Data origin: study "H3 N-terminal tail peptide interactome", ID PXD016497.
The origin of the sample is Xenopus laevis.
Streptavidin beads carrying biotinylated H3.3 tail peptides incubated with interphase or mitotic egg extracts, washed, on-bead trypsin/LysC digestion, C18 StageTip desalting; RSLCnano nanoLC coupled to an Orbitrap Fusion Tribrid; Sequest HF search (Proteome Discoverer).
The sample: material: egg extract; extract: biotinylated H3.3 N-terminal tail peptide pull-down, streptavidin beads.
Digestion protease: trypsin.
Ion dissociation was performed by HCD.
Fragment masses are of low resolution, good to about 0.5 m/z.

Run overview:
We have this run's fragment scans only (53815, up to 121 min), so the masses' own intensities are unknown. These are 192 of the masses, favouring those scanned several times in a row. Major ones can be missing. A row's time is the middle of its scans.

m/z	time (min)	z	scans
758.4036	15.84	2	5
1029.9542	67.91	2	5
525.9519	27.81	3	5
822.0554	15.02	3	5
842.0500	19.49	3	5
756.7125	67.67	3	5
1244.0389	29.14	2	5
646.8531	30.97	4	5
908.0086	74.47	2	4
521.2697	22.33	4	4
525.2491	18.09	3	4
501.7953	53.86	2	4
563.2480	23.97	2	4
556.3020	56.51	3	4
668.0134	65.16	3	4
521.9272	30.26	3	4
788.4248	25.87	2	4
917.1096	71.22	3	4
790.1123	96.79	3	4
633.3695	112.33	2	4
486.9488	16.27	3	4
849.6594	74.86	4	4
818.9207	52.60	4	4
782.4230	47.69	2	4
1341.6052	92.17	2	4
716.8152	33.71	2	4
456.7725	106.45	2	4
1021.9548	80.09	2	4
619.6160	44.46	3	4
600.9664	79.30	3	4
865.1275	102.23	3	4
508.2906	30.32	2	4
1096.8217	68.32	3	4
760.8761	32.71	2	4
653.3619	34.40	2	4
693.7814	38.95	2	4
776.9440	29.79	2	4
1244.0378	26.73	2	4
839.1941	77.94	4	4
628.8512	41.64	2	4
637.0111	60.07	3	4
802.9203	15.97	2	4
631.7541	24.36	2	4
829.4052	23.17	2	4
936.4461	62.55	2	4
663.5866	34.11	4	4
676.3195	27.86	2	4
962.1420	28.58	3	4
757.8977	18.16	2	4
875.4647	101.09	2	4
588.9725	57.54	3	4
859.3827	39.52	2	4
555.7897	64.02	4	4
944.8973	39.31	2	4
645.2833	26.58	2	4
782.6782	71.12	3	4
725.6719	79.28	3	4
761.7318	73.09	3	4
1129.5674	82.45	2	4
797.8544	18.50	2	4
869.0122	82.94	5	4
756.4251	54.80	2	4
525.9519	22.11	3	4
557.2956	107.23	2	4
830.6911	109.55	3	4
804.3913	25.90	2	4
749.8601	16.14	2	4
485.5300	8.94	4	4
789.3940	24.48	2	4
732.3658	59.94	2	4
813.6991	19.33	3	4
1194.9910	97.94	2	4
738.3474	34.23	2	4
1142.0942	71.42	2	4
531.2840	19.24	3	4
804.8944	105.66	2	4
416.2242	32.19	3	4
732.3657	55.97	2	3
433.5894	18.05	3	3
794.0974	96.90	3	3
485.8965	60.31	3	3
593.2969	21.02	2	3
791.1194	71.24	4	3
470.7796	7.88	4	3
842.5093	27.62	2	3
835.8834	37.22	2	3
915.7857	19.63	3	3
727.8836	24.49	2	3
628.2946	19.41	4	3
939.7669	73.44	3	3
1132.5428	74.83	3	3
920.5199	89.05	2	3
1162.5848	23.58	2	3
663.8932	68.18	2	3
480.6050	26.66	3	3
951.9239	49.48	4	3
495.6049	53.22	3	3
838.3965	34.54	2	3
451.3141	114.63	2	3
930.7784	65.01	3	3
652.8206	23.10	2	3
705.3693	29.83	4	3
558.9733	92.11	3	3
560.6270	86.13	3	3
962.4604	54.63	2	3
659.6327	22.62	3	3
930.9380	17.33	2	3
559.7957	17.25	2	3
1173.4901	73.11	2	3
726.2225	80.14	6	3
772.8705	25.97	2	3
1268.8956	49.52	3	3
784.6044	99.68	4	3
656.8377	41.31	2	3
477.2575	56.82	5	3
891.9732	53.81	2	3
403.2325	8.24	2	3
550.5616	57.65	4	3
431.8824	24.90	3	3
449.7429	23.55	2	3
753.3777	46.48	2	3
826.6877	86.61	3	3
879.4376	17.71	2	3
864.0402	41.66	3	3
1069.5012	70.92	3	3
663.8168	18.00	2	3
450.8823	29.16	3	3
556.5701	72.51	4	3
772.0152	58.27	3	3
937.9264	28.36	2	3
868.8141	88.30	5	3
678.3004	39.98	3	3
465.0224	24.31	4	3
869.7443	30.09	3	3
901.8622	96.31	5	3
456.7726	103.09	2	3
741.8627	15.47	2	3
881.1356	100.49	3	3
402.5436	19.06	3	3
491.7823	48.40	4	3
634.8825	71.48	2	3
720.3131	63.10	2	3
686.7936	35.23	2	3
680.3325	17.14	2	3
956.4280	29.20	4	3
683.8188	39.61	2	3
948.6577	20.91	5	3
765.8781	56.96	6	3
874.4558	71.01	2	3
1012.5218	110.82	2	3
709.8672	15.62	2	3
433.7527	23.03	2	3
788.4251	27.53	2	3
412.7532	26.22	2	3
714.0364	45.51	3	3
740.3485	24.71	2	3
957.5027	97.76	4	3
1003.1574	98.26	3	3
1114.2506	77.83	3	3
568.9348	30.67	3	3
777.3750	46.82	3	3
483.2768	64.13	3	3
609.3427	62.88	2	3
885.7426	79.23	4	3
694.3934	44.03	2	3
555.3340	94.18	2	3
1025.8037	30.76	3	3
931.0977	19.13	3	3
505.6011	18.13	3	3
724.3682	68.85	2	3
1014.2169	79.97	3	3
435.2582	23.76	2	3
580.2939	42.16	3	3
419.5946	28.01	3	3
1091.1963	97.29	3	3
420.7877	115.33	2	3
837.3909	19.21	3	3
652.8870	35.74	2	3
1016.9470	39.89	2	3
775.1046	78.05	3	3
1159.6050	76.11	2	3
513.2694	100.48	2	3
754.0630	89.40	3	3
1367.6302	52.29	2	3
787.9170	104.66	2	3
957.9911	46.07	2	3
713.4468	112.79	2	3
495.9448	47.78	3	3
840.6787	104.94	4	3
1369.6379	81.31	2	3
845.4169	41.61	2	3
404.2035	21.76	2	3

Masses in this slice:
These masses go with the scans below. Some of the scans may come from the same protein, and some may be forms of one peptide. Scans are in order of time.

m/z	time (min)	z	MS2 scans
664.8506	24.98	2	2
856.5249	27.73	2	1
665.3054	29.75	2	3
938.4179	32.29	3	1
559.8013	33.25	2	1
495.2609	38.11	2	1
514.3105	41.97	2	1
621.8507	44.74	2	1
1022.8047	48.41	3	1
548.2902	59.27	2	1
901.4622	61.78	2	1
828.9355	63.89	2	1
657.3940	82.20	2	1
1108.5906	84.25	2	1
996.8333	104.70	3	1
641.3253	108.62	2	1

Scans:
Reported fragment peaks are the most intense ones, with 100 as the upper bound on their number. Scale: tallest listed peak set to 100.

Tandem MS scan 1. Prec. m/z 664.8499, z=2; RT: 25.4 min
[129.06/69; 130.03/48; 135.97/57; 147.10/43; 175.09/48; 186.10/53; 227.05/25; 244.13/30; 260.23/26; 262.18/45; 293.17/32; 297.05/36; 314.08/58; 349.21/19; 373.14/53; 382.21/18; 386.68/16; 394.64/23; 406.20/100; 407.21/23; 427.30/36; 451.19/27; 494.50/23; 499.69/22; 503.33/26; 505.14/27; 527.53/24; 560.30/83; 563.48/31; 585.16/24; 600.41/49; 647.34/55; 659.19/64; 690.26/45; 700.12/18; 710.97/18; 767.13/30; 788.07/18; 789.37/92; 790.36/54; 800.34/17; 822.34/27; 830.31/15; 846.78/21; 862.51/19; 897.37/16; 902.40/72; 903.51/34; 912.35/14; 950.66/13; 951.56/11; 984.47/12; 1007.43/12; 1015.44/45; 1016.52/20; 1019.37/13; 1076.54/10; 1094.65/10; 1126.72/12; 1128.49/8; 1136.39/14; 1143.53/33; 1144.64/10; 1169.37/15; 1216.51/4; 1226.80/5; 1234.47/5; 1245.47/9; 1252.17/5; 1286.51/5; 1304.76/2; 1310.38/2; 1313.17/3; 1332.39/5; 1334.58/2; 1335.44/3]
Potential peptides: {"GQQLIVANAGDSR": "firm, 99%"}
Protein: Protein phosphatase 1G (ppm1g.S, Q7ZYR7)
What each peak is: 175.09: y1, 186.10: b2, 262.18: y2, 297.05: b3-NH3, 314.08: b3, 427.30: b4, 505.14: y5, 690.26: y7, 789.37: y8, 790.36: y8 iso1, 902.40: y9, 903.51: y9 iso1, 1015.44: y10, 1016.52: y10 iso1, 1143.53: y11, 1144.64: y11 iso1

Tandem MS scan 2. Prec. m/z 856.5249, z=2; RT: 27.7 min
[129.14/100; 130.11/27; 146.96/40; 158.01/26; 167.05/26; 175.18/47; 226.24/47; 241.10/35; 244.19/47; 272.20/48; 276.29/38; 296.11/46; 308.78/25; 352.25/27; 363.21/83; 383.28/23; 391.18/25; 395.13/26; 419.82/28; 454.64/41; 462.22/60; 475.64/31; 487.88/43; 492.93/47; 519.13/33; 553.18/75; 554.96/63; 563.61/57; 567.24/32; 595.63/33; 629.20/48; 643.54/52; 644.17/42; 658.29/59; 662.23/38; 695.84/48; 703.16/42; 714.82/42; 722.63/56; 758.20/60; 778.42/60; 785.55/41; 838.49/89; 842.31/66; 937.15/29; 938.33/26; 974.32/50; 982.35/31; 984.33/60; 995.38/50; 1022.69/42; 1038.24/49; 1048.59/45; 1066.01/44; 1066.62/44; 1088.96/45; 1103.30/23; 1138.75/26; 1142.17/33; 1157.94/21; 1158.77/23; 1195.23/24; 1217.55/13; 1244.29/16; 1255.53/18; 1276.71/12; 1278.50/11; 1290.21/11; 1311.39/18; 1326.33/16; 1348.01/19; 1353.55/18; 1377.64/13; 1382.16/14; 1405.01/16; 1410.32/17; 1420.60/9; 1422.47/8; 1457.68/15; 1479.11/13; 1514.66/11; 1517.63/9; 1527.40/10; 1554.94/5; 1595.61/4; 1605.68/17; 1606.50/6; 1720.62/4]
Potential peptides: unknown

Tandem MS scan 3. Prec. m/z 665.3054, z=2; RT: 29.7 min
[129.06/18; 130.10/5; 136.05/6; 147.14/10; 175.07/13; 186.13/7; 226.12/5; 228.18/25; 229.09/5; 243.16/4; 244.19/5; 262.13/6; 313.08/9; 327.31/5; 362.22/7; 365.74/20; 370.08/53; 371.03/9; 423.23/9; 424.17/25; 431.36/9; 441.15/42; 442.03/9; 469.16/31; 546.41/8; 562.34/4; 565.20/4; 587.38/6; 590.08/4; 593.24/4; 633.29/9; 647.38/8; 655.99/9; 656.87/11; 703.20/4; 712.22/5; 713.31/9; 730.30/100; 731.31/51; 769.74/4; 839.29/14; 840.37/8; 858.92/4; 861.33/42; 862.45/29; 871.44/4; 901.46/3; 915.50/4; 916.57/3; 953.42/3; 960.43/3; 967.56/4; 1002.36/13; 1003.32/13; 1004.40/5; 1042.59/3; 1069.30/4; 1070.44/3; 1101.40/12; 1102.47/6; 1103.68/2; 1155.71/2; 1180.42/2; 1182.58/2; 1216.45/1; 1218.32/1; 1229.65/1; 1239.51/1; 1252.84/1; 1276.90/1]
Potential peptides: {"(-17.03)-QSNGVMPSHFSR": "firm, 99%"}
Protein: Small ribosomal subunit protein eS19 (XELAEV_18003966mg, A0AA97PYN5)
What each peak is: 175.07: y1, 244.19: y2-H2O, 262.13: y2, 313.08: b3, 365.74: y6++, 370.08: b4, 371.03: b4 iso1, 431.36: y7++, 441.15: a5, 469.16: b5, 546.41: y4, 633.29: y5, 712.22: y6-H2O, 713.31: y6-NH3, 730.30: y6, 731.31: y6 iso1, 861.33: y7, 862.45: y7 iso1, 960.43: y8

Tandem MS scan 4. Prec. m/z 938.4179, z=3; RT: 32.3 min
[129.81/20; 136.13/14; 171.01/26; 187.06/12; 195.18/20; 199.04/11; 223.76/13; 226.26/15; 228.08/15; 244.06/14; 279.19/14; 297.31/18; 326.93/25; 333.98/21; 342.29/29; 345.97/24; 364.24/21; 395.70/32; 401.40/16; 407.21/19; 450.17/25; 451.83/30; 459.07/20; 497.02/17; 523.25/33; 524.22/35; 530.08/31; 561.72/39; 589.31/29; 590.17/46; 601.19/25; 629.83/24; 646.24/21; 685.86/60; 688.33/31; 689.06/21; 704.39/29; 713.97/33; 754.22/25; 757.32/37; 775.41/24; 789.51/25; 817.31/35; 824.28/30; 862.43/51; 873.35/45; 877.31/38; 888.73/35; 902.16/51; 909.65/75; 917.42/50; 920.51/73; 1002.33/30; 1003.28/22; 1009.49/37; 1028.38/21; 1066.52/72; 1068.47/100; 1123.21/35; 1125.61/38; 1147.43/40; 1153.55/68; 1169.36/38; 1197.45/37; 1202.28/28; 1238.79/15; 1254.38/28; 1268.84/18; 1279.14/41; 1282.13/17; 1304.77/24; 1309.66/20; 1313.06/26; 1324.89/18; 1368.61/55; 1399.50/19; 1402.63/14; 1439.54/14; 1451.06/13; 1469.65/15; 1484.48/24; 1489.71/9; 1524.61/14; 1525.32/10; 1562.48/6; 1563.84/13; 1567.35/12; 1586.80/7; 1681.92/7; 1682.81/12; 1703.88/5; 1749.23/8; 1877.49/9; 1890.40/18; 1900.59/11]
Potential peptides: {"TSADESAFQGHDQANTSGFSSVQSAQR": "firm, 99%"}
Protein: Uncharacterized protein LOC108714722 isoform X1 (LOC108714722, A0A8J1MZY8)
What each peak is: 171.01: b2-H2O, 589.31: y5, 688.33: y6, 775.41: y7, 862.43: y8, 1009.49: y9, 1066.52: y10, 1153.55: y11, 1313.06: y25++, 1368.61: y13, 1439.54: y14, 1682.81: y16

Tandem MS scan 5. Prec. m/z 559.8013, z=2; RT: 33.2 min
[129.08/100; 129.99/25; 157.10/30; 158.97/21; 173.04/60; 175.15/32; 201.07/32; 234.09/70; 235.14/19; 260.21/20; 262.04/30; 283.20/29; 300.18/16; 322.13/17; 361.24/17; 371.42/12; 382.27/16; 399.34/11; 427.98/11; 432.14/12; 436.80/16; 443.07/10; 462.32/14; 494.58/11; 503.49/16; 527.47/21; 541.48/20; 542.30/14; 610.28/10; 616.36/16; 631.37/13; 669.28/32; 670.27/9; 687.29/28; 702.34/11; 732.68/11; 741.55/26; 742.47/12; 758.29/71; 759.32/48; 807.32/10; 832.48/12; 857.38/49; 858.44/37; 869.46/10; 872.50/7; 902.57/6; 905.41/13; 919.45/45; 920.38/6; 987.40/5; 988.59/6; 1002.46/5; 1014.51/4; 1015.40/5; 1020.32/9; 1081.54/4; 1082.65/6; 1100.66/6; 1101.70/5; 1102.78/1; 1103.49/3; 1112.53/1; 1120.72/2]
Potential peptides: {"NFVAAQEALR": "firm, 98%"}
Protein: Gem-associated protein 5-like isoform X1 (LOC108710817, A0A8J1MKQ4)
What each peak is: 157.10: y1-H2O, 175.15: y1, 234.09: a2, 262.04: b2, 361.24: b3, 432.14: b4, 616.36: y5, 631.37: b6, 687.29: y6, 758.29: y7, 857.38: y8, 987.40: y9-NH3

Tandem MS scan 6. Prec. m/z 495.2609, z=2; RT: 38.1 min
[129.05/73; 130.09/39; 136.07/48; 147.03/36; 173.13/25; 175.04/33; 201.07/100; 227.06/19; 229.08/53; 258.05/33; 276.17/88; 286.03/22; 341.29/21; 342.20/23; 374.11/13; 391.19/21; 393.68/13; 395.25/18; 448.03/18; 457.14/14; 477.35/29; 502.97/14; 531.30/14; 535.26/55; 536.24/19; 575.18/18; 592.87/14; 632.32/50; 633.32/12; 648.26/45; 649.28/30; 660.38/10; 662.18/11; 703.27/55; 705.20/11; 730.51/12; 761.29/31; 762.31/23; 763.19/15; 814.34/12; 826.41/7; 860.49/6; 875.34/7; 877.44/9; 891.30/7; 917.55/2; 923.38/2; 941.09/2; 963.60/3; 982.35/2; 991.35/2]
Potential peptides: {"DLLISGDEK": "firm, 99%"}
Protein: Gem-associated protein 5-like isoform X1 (LOC108710817, A0A8J1MKQ4)
What each peak is: 129.05: y1-H2O, 147.03: y1, 201.07: a2, 229.08: b2, 276.17: y2, 342.20: b3, 374.11: y3-NH3, 391.19: y3, 448.03: y4, 535.26: y5, 536.24: y5 iso1, 648.26: y6, 761.29: y7, 826.41: b8-NH3

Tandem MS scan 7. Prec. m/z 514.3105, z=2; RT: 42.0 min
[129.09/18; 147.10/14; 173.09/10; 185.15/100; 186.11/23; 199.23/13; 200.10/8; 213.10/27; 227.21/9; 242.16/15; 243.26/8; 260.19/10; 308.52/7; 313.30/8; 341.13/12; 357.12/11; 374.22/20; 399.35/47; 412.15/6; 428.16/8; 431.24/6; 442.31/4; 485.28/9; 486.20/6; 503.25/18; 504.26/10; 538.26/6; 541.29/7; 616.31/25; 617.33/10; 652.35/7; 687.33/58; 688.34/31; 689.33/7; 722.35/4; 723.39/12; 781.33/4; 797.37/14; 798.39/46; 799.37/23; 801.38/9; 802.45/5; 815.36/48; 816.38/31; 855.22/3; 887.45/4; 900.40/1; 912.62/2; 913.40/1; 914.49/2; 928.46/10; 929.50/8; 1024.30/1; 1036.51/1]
Potential peptides: {"VLQALENLK": "firm, 99%"}
Protein: a variant or close relative of Small ribosomal subunit protein eS19 (XELAEV_18003966mg, A0AA97PYN5)
What each peak is: 129.09: y1-H2O, 147.10: y1, 185.15: a2, 213.10: b2, 242.16: y2-H2O, 260.19: y2, 313.30: a3, 341.13: b3, 357.12: y3-NH3, 374.22: y3, 399.35: y7-H2O++, 412.15: b4, 485.28: y4-H2O, 503.25: y4, 616.31: y5, 617.33: y5 iso1, 687.33: y6, 688.34: y6 iso1, 797.37: y7-H2O, 798.39: y7-NH3, 799.37: y7-NH3 iso1, 815.36: y7, 816.38: y7 iso1, 928.46: y8

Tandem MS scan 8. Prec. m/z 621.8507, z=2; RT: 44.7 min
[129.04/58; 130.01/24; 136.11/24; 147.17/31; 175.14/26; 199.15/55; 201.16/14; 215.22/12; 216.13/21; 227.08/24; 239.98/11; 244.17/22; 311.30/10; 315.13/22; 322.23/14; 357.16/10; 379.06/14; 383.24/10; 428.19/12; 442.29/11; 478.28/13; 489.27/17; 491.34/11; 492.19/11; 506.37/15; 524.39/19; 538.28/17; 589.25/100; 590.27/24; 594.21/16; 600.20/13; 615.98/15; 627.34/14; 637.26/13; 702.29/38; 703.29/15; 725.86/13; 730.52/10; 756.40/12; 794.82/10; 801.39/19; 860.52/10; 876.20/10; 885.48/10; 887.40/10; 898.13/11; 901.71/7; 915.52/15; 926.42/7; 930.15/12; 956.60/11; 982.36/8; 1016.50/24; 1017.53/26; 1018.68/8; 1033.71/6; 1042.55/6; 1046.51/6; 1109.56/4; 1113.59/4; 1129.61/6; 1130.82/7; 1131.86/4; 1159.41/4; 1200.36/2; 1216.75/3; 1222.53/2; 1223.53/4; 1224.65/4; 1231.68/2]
Potential peptides: {"LLTNVIPSEEK": "firm, 99%"}
Protein: Actin-related protein 5 (actr5.S, A0A974H0R2)
What each peak is: 129.04: y1-H2O, 147.17: y1, 199.15: a2, 227.08: b2, 442.29: b4, 492.19: y4, 589.25: y5, 590.27: y5 iso1, 702.29: y6, 703.29: y6 iso1, 801.39: y7, 915.52: y8, 1016.50: y9, 1129.61: y10

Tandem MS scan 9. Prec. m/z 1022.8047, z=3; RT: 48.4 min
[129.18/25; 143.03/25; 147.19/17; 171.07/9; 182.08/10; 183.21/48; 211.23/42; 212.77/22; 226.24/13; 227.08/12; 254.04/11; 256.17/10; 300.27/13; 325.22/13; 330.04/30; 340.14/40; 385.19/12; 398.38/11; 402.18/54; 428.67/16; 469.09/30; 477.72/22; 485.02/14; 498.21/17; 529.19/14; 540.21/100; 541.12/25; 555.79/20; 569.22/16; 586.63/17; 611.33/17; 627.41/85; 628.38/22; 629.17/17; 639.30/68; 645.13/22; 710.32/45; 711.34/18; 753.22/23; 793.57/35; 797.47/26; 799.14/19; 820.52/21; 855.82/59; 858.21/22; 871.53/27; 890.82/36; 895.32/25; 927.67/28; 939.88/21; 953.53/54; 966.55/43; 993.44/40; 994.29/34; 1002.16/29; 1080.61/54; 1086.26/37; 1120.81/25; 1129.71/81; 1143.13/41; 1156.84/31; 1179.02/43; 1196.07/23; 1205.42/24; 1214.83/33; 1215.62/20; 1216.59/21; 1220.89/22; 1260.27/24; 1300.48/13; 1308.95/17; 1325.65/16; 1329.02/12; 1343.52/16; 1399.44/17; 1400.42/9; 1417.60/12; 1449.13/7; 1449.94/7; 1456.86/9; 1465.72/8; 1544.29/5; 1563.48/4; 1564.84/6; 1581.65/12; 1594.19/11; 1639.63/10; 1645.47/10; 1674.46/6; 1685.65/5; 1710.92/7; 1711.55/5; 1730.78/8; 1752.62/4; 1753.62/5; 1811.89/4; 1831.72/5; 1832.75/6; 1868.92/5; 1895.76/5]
Potential peptides: {"AVPIEEAVSSSTGEAGPSCSSS(+79.97)PTKPQPASK": "tentative, 60%", "AVPIEEAVSSSTGEAGPS(+79.97)CSSSPTKPQPASK": "speculative, 15%", "AVPIEEAVSSSTGEAGPSCSS(+79.97)SPTKPQPASK": "speculative, 10%", "AVPIEEAVSSSTGEAGPSCS(+79.97)SSPTKPQPASK": "speculative, 10%"}
Protein: Protein phosphatase 1G (ppm1g.S, Q7ZYR7)
What each peak is, assuming the first: 143.03: a2, 147.19: y1, 171.07: b2, 385.19: y4-NH3, 402.18: y4, 428.67: y8++, 611.33: a6, 627.41: y6, 628.38: y6 iso1, 639.30: b6, 710.32: b7, 711.34: b7 iso1, 855.82: y17++, 953.53: y9, 993.44: y21-H3PO4++ or y30-H2O+++, 1080.61: y23-H3PO4++, 1086.26: y22++, 1129.71: y23++, 1156.84: b24++, 1179.02: y24++, 1214.83: y25++, 1220.89: b25++, 1260.27: b26-H2O++, 1343.52: y27++, 1417.60: b29++, 1581.65: y15, 1895.76: y19

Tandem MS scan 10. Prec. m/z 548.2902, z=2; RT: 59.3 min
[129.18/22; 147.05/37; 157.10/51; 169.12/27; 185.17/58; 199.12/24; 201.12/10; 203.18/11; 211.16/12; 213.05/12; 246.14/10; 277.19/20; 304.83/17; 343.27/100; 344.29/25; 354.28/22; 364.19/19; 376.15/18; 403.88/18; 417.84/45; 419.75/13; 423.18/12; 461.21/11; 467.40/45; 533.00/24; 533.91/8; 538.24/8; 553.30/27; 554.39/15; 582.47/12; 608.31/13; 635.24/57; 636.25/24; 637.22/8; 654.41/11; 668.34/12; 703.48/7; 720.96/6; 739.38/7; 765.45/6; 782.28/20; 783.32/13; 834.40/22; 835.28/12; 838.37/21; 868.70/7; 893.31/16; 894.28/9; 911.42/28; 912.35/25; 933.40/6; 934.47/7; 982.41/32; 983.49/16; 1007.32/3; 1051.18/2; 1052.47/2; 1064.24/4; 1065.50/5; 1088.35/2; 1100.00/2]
Potential peptides: {"LAEFPDYLK": "firm, 99%"}
Protein: Gem-associated protein 5-like isoform X1 (LOC108710817, A0A8J1MKQ4)
What each peak is: 147.05: y1, 157.10: a2, 185.17: b2, 423.18: y3, 461.21: b4, 538.24: y4, 635.24: y5, 636.25: y5 iso1, 765.45: y6-NH3, 782.28: y6, 783.32: y6 iso1, 911.42: y7, 982.41: y8, 983.49: y8 iso1

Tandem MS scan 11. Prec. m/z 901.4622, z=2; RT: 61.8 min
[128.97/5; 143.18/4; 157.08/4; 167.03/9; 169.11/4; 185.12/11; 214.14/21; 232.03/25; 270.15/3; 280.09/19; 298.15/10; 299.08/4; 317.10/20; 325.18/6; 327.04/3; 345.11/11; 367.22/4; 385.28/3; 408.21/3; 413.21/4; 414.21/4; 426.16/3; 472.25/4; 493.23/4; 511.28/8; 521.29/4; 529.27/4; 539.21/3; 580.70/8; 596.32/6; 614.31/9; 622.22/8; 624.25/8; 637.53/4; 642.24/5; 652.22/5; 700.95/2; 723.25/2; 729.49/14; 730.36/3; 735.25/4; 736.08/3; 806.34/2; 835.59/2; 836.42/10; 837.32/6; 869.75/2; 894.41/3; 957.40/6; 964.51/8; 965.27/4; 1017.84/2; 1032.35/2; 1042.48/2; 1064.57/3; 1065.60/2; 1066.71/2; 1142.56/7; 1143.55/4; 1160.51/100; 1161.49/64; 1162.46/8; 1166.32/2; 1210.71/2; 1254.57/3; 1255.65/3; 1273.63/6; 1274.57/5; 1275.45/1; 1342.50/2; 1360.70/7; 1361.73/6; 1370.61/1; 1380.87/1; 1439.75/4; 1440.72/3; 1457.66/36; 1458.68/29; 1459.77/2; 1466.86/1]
Potential peptides: {"SSGLPSIPVQTISSEDGK": "firm, 99%"}
Protein: Transferrin receptor protein 1 (tfrc.L, A0A1L8G9X7)
What each peak is: 128.97: y1-H2O, 157.08: b2-H2O, 214.14: b3-H2O, 232.03: b3, 317.10: a4, 327.04: b4-H2O, 345.11: b4, 414.21: a5, 511.28: b6-H2O, 529.27: b6, 580.70: y11++, 614.31: a7, 622.22: y6, 624.25: b7-H2O, 642.24: b7, 729.49: y14++, 735.25: y7, 836.42: y8, 837.32: y8 iso1, 964.51: y9, 1142.56: y11-H2O, 1160.51: y11, 1161.49: y11 iso1, 1255.65: y12-H2O, 1273.63: y12, 1274.57: y12 iso1, 1360.70: y13, 1361.73: y13 iso1, 1439.75: y14-H2O, 1457.66: y14, 1458.68: y14 iso1

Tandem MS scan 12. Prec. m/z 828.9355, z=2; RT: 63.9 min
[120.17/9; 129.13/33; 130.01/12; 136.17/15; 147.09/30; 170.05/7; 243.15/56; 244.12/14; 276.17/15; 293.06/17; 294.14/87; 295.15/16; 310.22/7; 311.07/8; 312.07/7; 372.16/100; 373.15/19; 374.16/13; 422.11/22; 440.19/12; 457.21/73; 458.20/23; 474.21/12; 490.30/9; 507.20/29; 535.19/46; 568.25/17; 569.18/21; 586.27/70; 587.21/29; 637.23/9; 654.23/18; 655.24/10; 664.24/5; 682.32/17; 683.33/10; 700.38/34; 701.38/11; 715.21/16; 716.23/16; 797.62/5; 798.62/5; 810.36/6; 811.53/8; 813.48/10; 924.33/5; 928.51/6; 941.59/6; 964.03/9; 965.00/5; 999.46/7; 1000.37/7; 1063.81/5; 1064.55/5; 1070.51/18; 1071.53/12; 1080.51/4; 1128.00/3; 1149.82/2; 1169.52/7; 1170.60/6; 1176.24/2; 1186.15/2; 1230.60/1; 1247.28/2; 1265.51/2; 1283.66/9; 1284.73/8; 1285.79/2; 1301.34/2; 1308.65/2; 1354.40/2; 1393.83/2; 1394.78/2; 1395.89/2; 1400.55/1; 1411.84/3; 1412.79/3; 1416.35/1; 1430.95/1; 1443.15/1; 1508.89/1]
Potential peptides: {"NMQNVEQLPLTLEK": "firm, 99%"}
Protein: Proteasome subunit beta (psmb1.S, Q7ZYL1)
What each peak is: 129.13: y1-H2O, 147.09: y1, 276.17: y2, 372.16: y3-NH3, 373.15: y3-NH3 iso1, 374.16: b3, 490.30: y4, 569.18: b5-H2O, 586.27: y5-NH3, 587.21: b5, 682.32: y6-H2O, 700.38: y6, 701.38: y6 iso1, 716.23: b6, 813.48: y7, 941.59: y8, 1070.51: y9, 1071.53: y9 iso1, 1169.52: y10, 1170.60: y10 iso1, 1283.66: y11, 1284.73: y11 iso1, 1393.83: y12-H2O, 1394.78: y12-NH3, 1395.89: y12-NH3 iso1, 1411.84: y12, 1412.79: y12 iso1

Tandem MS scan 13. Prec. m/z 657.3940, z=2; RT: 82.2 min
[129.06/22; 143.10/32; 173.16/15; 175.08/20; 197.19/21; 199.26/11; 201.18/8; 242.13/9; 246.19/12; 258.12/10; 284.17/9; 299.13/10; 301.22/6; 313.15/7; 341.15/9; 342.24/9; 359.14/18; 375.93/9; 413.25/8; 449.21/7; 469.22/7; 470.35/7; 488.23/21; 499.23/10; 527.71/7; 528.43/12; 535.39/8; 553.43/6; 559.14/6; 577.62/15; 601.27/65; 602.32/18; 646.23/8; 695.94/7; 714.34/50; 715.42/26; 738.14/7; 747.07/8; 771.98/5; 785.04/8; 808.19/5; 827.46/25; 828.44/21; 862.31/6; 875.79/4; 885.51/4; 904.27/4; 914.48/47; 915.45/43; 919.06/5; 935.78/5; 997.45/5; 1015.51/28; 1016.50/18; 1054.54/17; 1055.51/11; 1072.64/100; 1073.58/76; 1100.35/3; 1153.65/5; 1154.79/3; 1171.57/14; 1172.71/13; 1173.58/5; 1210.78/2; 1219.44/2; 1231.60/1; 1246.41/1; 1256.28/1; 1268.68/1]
Potential peptides: {"AAVGTSLLLELAR": "firm, 99%"}
Protein: Transferrin receptor protein 1 (tfrc.L, A0A1L8G9X7)
What each peak is: 143.10: b2, 175.08: y1, 242.13: b3, 246.19: y2, 299.13: b4, 341.15: y3-H2O, 359.14: y3, 469.22: b6-H2O, 488.23: y4, 499.23: y9-H2O++, 527.71: y10-H2O++, 601.27: y5, 602.32: y5 iso1, 714.34: y6, 715.42: y6 iso1, 827.46: y7, 914.48: y8, 997.45: y9-H2O, 1015.51: y9, 1016.50: y9 iso1, 1054.54: y10-H2O, 1072.64: y10, 1073.58: y10 iso1, 1153.65: y11-H2O, 1154.79: y11-H2O iso1, 1171.57: y11

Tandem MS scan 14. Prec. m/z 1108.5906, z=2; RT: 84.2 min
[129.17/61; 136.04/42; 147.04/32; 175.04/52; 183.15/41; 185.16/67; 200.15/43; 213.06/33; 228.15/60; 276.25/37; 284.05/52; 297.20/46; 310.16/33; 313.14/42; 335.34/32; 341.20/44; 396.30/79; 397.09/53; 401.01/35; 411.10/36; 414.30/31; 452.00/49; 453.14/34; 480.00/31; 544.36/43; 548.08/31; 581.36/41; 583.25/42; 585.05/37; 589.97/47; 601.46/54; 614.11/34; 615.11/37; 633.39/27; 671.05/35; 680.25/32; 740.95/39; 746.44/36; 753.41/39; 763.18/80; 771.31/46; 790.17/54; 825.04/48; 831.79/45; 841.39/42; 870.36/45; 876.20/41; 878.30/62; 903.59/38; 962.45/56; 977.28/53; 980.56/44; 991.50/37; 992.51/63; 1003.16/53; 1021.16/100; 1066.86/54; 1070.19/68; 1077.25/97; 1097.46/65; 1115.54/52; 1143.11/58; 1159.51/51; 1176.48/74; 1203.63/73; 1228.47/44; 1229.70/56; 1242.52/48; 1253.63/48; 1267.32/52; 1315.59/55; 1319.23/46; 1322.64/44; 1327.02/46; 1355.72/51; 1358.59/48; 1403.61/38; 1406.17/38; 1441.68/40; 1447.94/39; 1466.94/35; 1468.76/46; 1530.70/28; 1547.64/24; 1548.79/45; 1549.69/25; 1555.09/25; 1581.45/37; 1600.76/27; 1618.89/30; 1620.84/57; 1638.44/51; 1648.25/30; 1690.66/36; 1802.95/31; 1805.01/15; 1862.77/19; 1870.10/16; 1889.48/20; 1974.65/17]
Potential peptides: {"QVSVLAATNEVLLDQNAQFR": "firm, 99%"}
Protein: Zinc finger CCCH domain-containing protein 10 (zc3h10.L, A0JPH5)
What each peak is: 175.04: y1, 200.15: a2, 228.15: b2, 414.30: b4, 763.18: y6, 878.30: y7, 991.50: y8, 1203.63: y10, 1530.70: y13-NH3, 1547.64: y13, 1600.76: y14-H2O, 1618.89: y14, 1802.95: y16

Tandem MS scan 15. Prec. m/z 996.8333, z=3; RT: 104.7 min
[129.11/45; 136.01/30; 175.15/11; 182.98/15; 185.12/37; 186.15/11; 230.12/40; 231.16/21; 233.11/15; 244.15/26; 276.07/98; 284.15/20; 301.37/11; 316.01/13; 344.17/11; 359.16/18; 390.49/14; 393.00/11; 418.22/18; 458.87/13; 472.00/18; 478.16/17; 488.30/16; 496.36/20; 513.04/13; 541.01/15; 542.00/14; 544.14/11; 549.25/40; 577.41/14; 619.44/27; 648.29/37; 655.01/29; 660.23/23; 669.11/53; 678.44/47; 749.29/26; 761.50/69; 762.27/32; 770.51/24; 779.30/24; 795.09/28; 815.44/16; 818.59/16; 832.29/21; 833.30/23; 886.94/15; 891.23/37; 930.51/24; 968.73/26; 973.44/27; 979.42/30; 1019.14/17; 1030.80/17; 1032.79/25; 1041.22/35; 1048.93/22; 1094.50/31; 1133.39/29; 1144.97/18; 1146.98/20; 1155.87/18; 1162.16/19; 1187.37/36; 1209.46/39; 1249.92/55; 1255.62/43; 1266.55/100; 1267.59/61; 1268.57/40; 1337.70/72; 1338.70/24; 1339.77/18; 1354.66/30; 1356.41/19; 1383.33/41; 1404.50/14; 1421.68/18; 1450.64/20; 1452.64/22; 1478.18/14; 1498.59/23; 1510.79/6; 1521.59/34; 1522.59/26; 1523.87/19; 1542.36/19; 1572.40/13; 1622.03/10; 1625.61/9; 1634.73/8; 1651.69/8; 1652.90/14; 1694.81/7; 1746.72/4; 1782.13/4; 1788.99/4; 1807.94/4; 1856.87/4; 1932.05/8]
Potential peptides: {"RFNPYTFNGGTVLALAGDDFALVASDTR": "firm, 99%"}
Protein: Proteasome subunit beta (psmb1.S, Q7ZYL1)
What each peak is: 129.11: a1, 136.01: Imm-Y, 175.15: y1, 276.07: y2, 390.49: b6++, 418.22: b3, 478.16: y4, 549.25: y5, 648.29: y6, 660.23: b5-H2O, 678.44: b5, 761.50: y7 or y15++, 779.30: b6, 815.44: y8-NH3, 832.29: y8, 979.42: y9, 1094.50: y10, 1155.87: y23++, 1162.16: b22-H2O++, 1209.46: y11, 1255.62: b11, 1266.55: y12, 1267.59: y12 iso1, 1337.70: y13, 1338.70: y13 iso1, 1354.66: b12, 1450.64: y14, 1510.79: a14, 1521.59: y15, 1522.59: y15 iso1, 1634.73: y16, 1651.69: b15, 1694.81: a16

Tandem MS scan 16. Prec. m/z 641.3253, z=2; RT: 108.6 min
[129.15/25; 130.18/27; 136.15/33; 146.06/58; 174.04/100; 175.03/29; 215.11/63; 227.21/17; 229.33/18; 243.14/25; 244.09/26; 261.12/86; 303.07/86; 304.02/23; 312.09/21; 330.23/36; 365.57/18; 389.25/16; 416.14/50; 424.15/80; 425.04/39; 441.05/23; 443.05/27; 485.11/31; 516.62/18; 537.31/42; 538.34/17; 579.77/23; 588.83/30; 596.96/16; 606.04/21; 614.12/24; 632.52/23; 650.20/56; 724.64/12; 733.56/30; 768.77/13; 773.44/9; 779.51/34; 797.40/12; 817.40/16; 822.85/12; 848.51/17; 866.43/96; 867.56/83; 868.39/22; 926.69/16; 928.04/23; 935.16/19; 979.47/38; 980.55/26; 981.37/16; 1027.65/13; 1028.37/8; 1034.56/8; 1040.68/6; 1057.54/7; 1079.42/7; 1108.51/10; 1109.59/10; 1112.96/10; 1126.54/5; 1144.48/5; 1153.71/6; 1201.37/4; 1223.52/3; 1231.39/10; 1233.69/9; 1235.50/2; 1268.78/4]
Potential peptides: {"(+42.01)-MELSELLYNK": "firm, 99%"}
Protein: Dynactin subunit 5 (dctn5.S, Q6DJF9)
What each peak is: 129.15: y1-H2O, 136.15: Imm-Y, 146.06: a1, 174.04: b1, 243.14: y2-H2O, 244.09: y2-NH3, 261.12: y2, 303.07: b2, 416.14: b3, 424.15: y3, 485.11: b4-H2O, 537.31: y4, 538.34: y4 iso1, 614.12: b5-H2O, 632.52: parent-H2O++, 650.20: y5, 779.51: y6, 866.43: y7, 979.47: y8, 980.55: y8 iso1, 1108.51: y9

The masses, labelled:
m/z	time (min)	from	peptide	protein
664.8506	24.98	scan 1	GQQLIVANAGDSR	ppm1g.S
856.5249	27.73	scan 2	unknown	-
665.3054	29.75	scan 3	(-17.03)-QSNGVMPSHFSR	Small ribosomal subunit protein eS19 (A0AA97PYN5)
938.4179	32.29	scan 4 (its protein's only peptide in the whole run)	TSADESAFQGHDQANTSGFSSVQSAQR	Uncharacterized protein LOC108714722 isoform X1 (A0A8J1MZY8) (rests on one peptide)
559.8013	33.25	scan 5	NFVAAQEALR	Gem-associated protein 5-like isoform X1 (A0A8J1MKQ4)
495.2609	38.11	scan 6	DLLISGDEK	Gem-associated protein 5-like isoform X1 (A0A8J1MKQ4)
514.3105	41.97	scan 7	VLQALENLK	a variant or close relative of Small ribosomal subunit protein eS19 (A0AA97PYN5)
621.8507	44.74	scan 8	LLTNVIPSEEK	actr5.S
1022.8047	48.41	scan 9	AVPIEEAVSSSTGEAGPSCSSS(+79.97)PTKPQPASK (site uncertain)	ppm1g.S
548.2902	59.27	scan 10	LAEFPDYLK	Gem-associated protein 5-like isoform X1 (A0A8J1MKQ4)
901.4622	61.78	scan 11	SSGLPSIPVQTISSEDGK	tfrc.L
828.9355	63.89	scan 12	NMQNVEQLPLTLEK	psmb1.S
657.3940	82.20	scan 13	AAVGTSLLLELAR	tfrc.L
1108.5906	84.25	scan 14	QVSVLAATNEVLLDQNAQFR	zc3h10.L
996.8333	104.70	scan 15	RFNPYTFNGGTVLALAGDDFALVASDTR	psmb1.S
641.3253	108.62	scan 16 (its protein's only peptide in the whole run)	(+42.01)-MELSELLYNK	dctn5.S (rests on one peptide)

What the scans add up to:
- Scans 1 and 9: 2 peptides of Protein phosphatase 1G (ppm1g.S, Q7ZYR7). These scans cover residues 233-263 and 341-353 of its 544 residues.
- Scans 3 and 7: 2 peptides of Small ribosomal subunit protein eS19 (XELAEV_18003966mg, A0AA97PYN5) or of its close relatives.
- Scans 5, 6 and 10: 3 peptides of Gem-associated protein 5-like isoform X1 (LOC108710817, A0A8J1MKQ4). These scans cover residues 137-145, 1104-1113 and 1430-1438 of its 1494 residues.
- Scans 11 and 13: 2 peptides of Transferrin receptor protein 1 (tfrc.L, A0A1L8G9X7). These scans cover residues 336-353 and 430-442 of its 775 residues.
- Scans 12 and 15: 2 peptides of Proteasome subunit beta (psmb1.S, Q7ZYL1). These scans cover residues 27-54 and 183-196 of its 239 residues.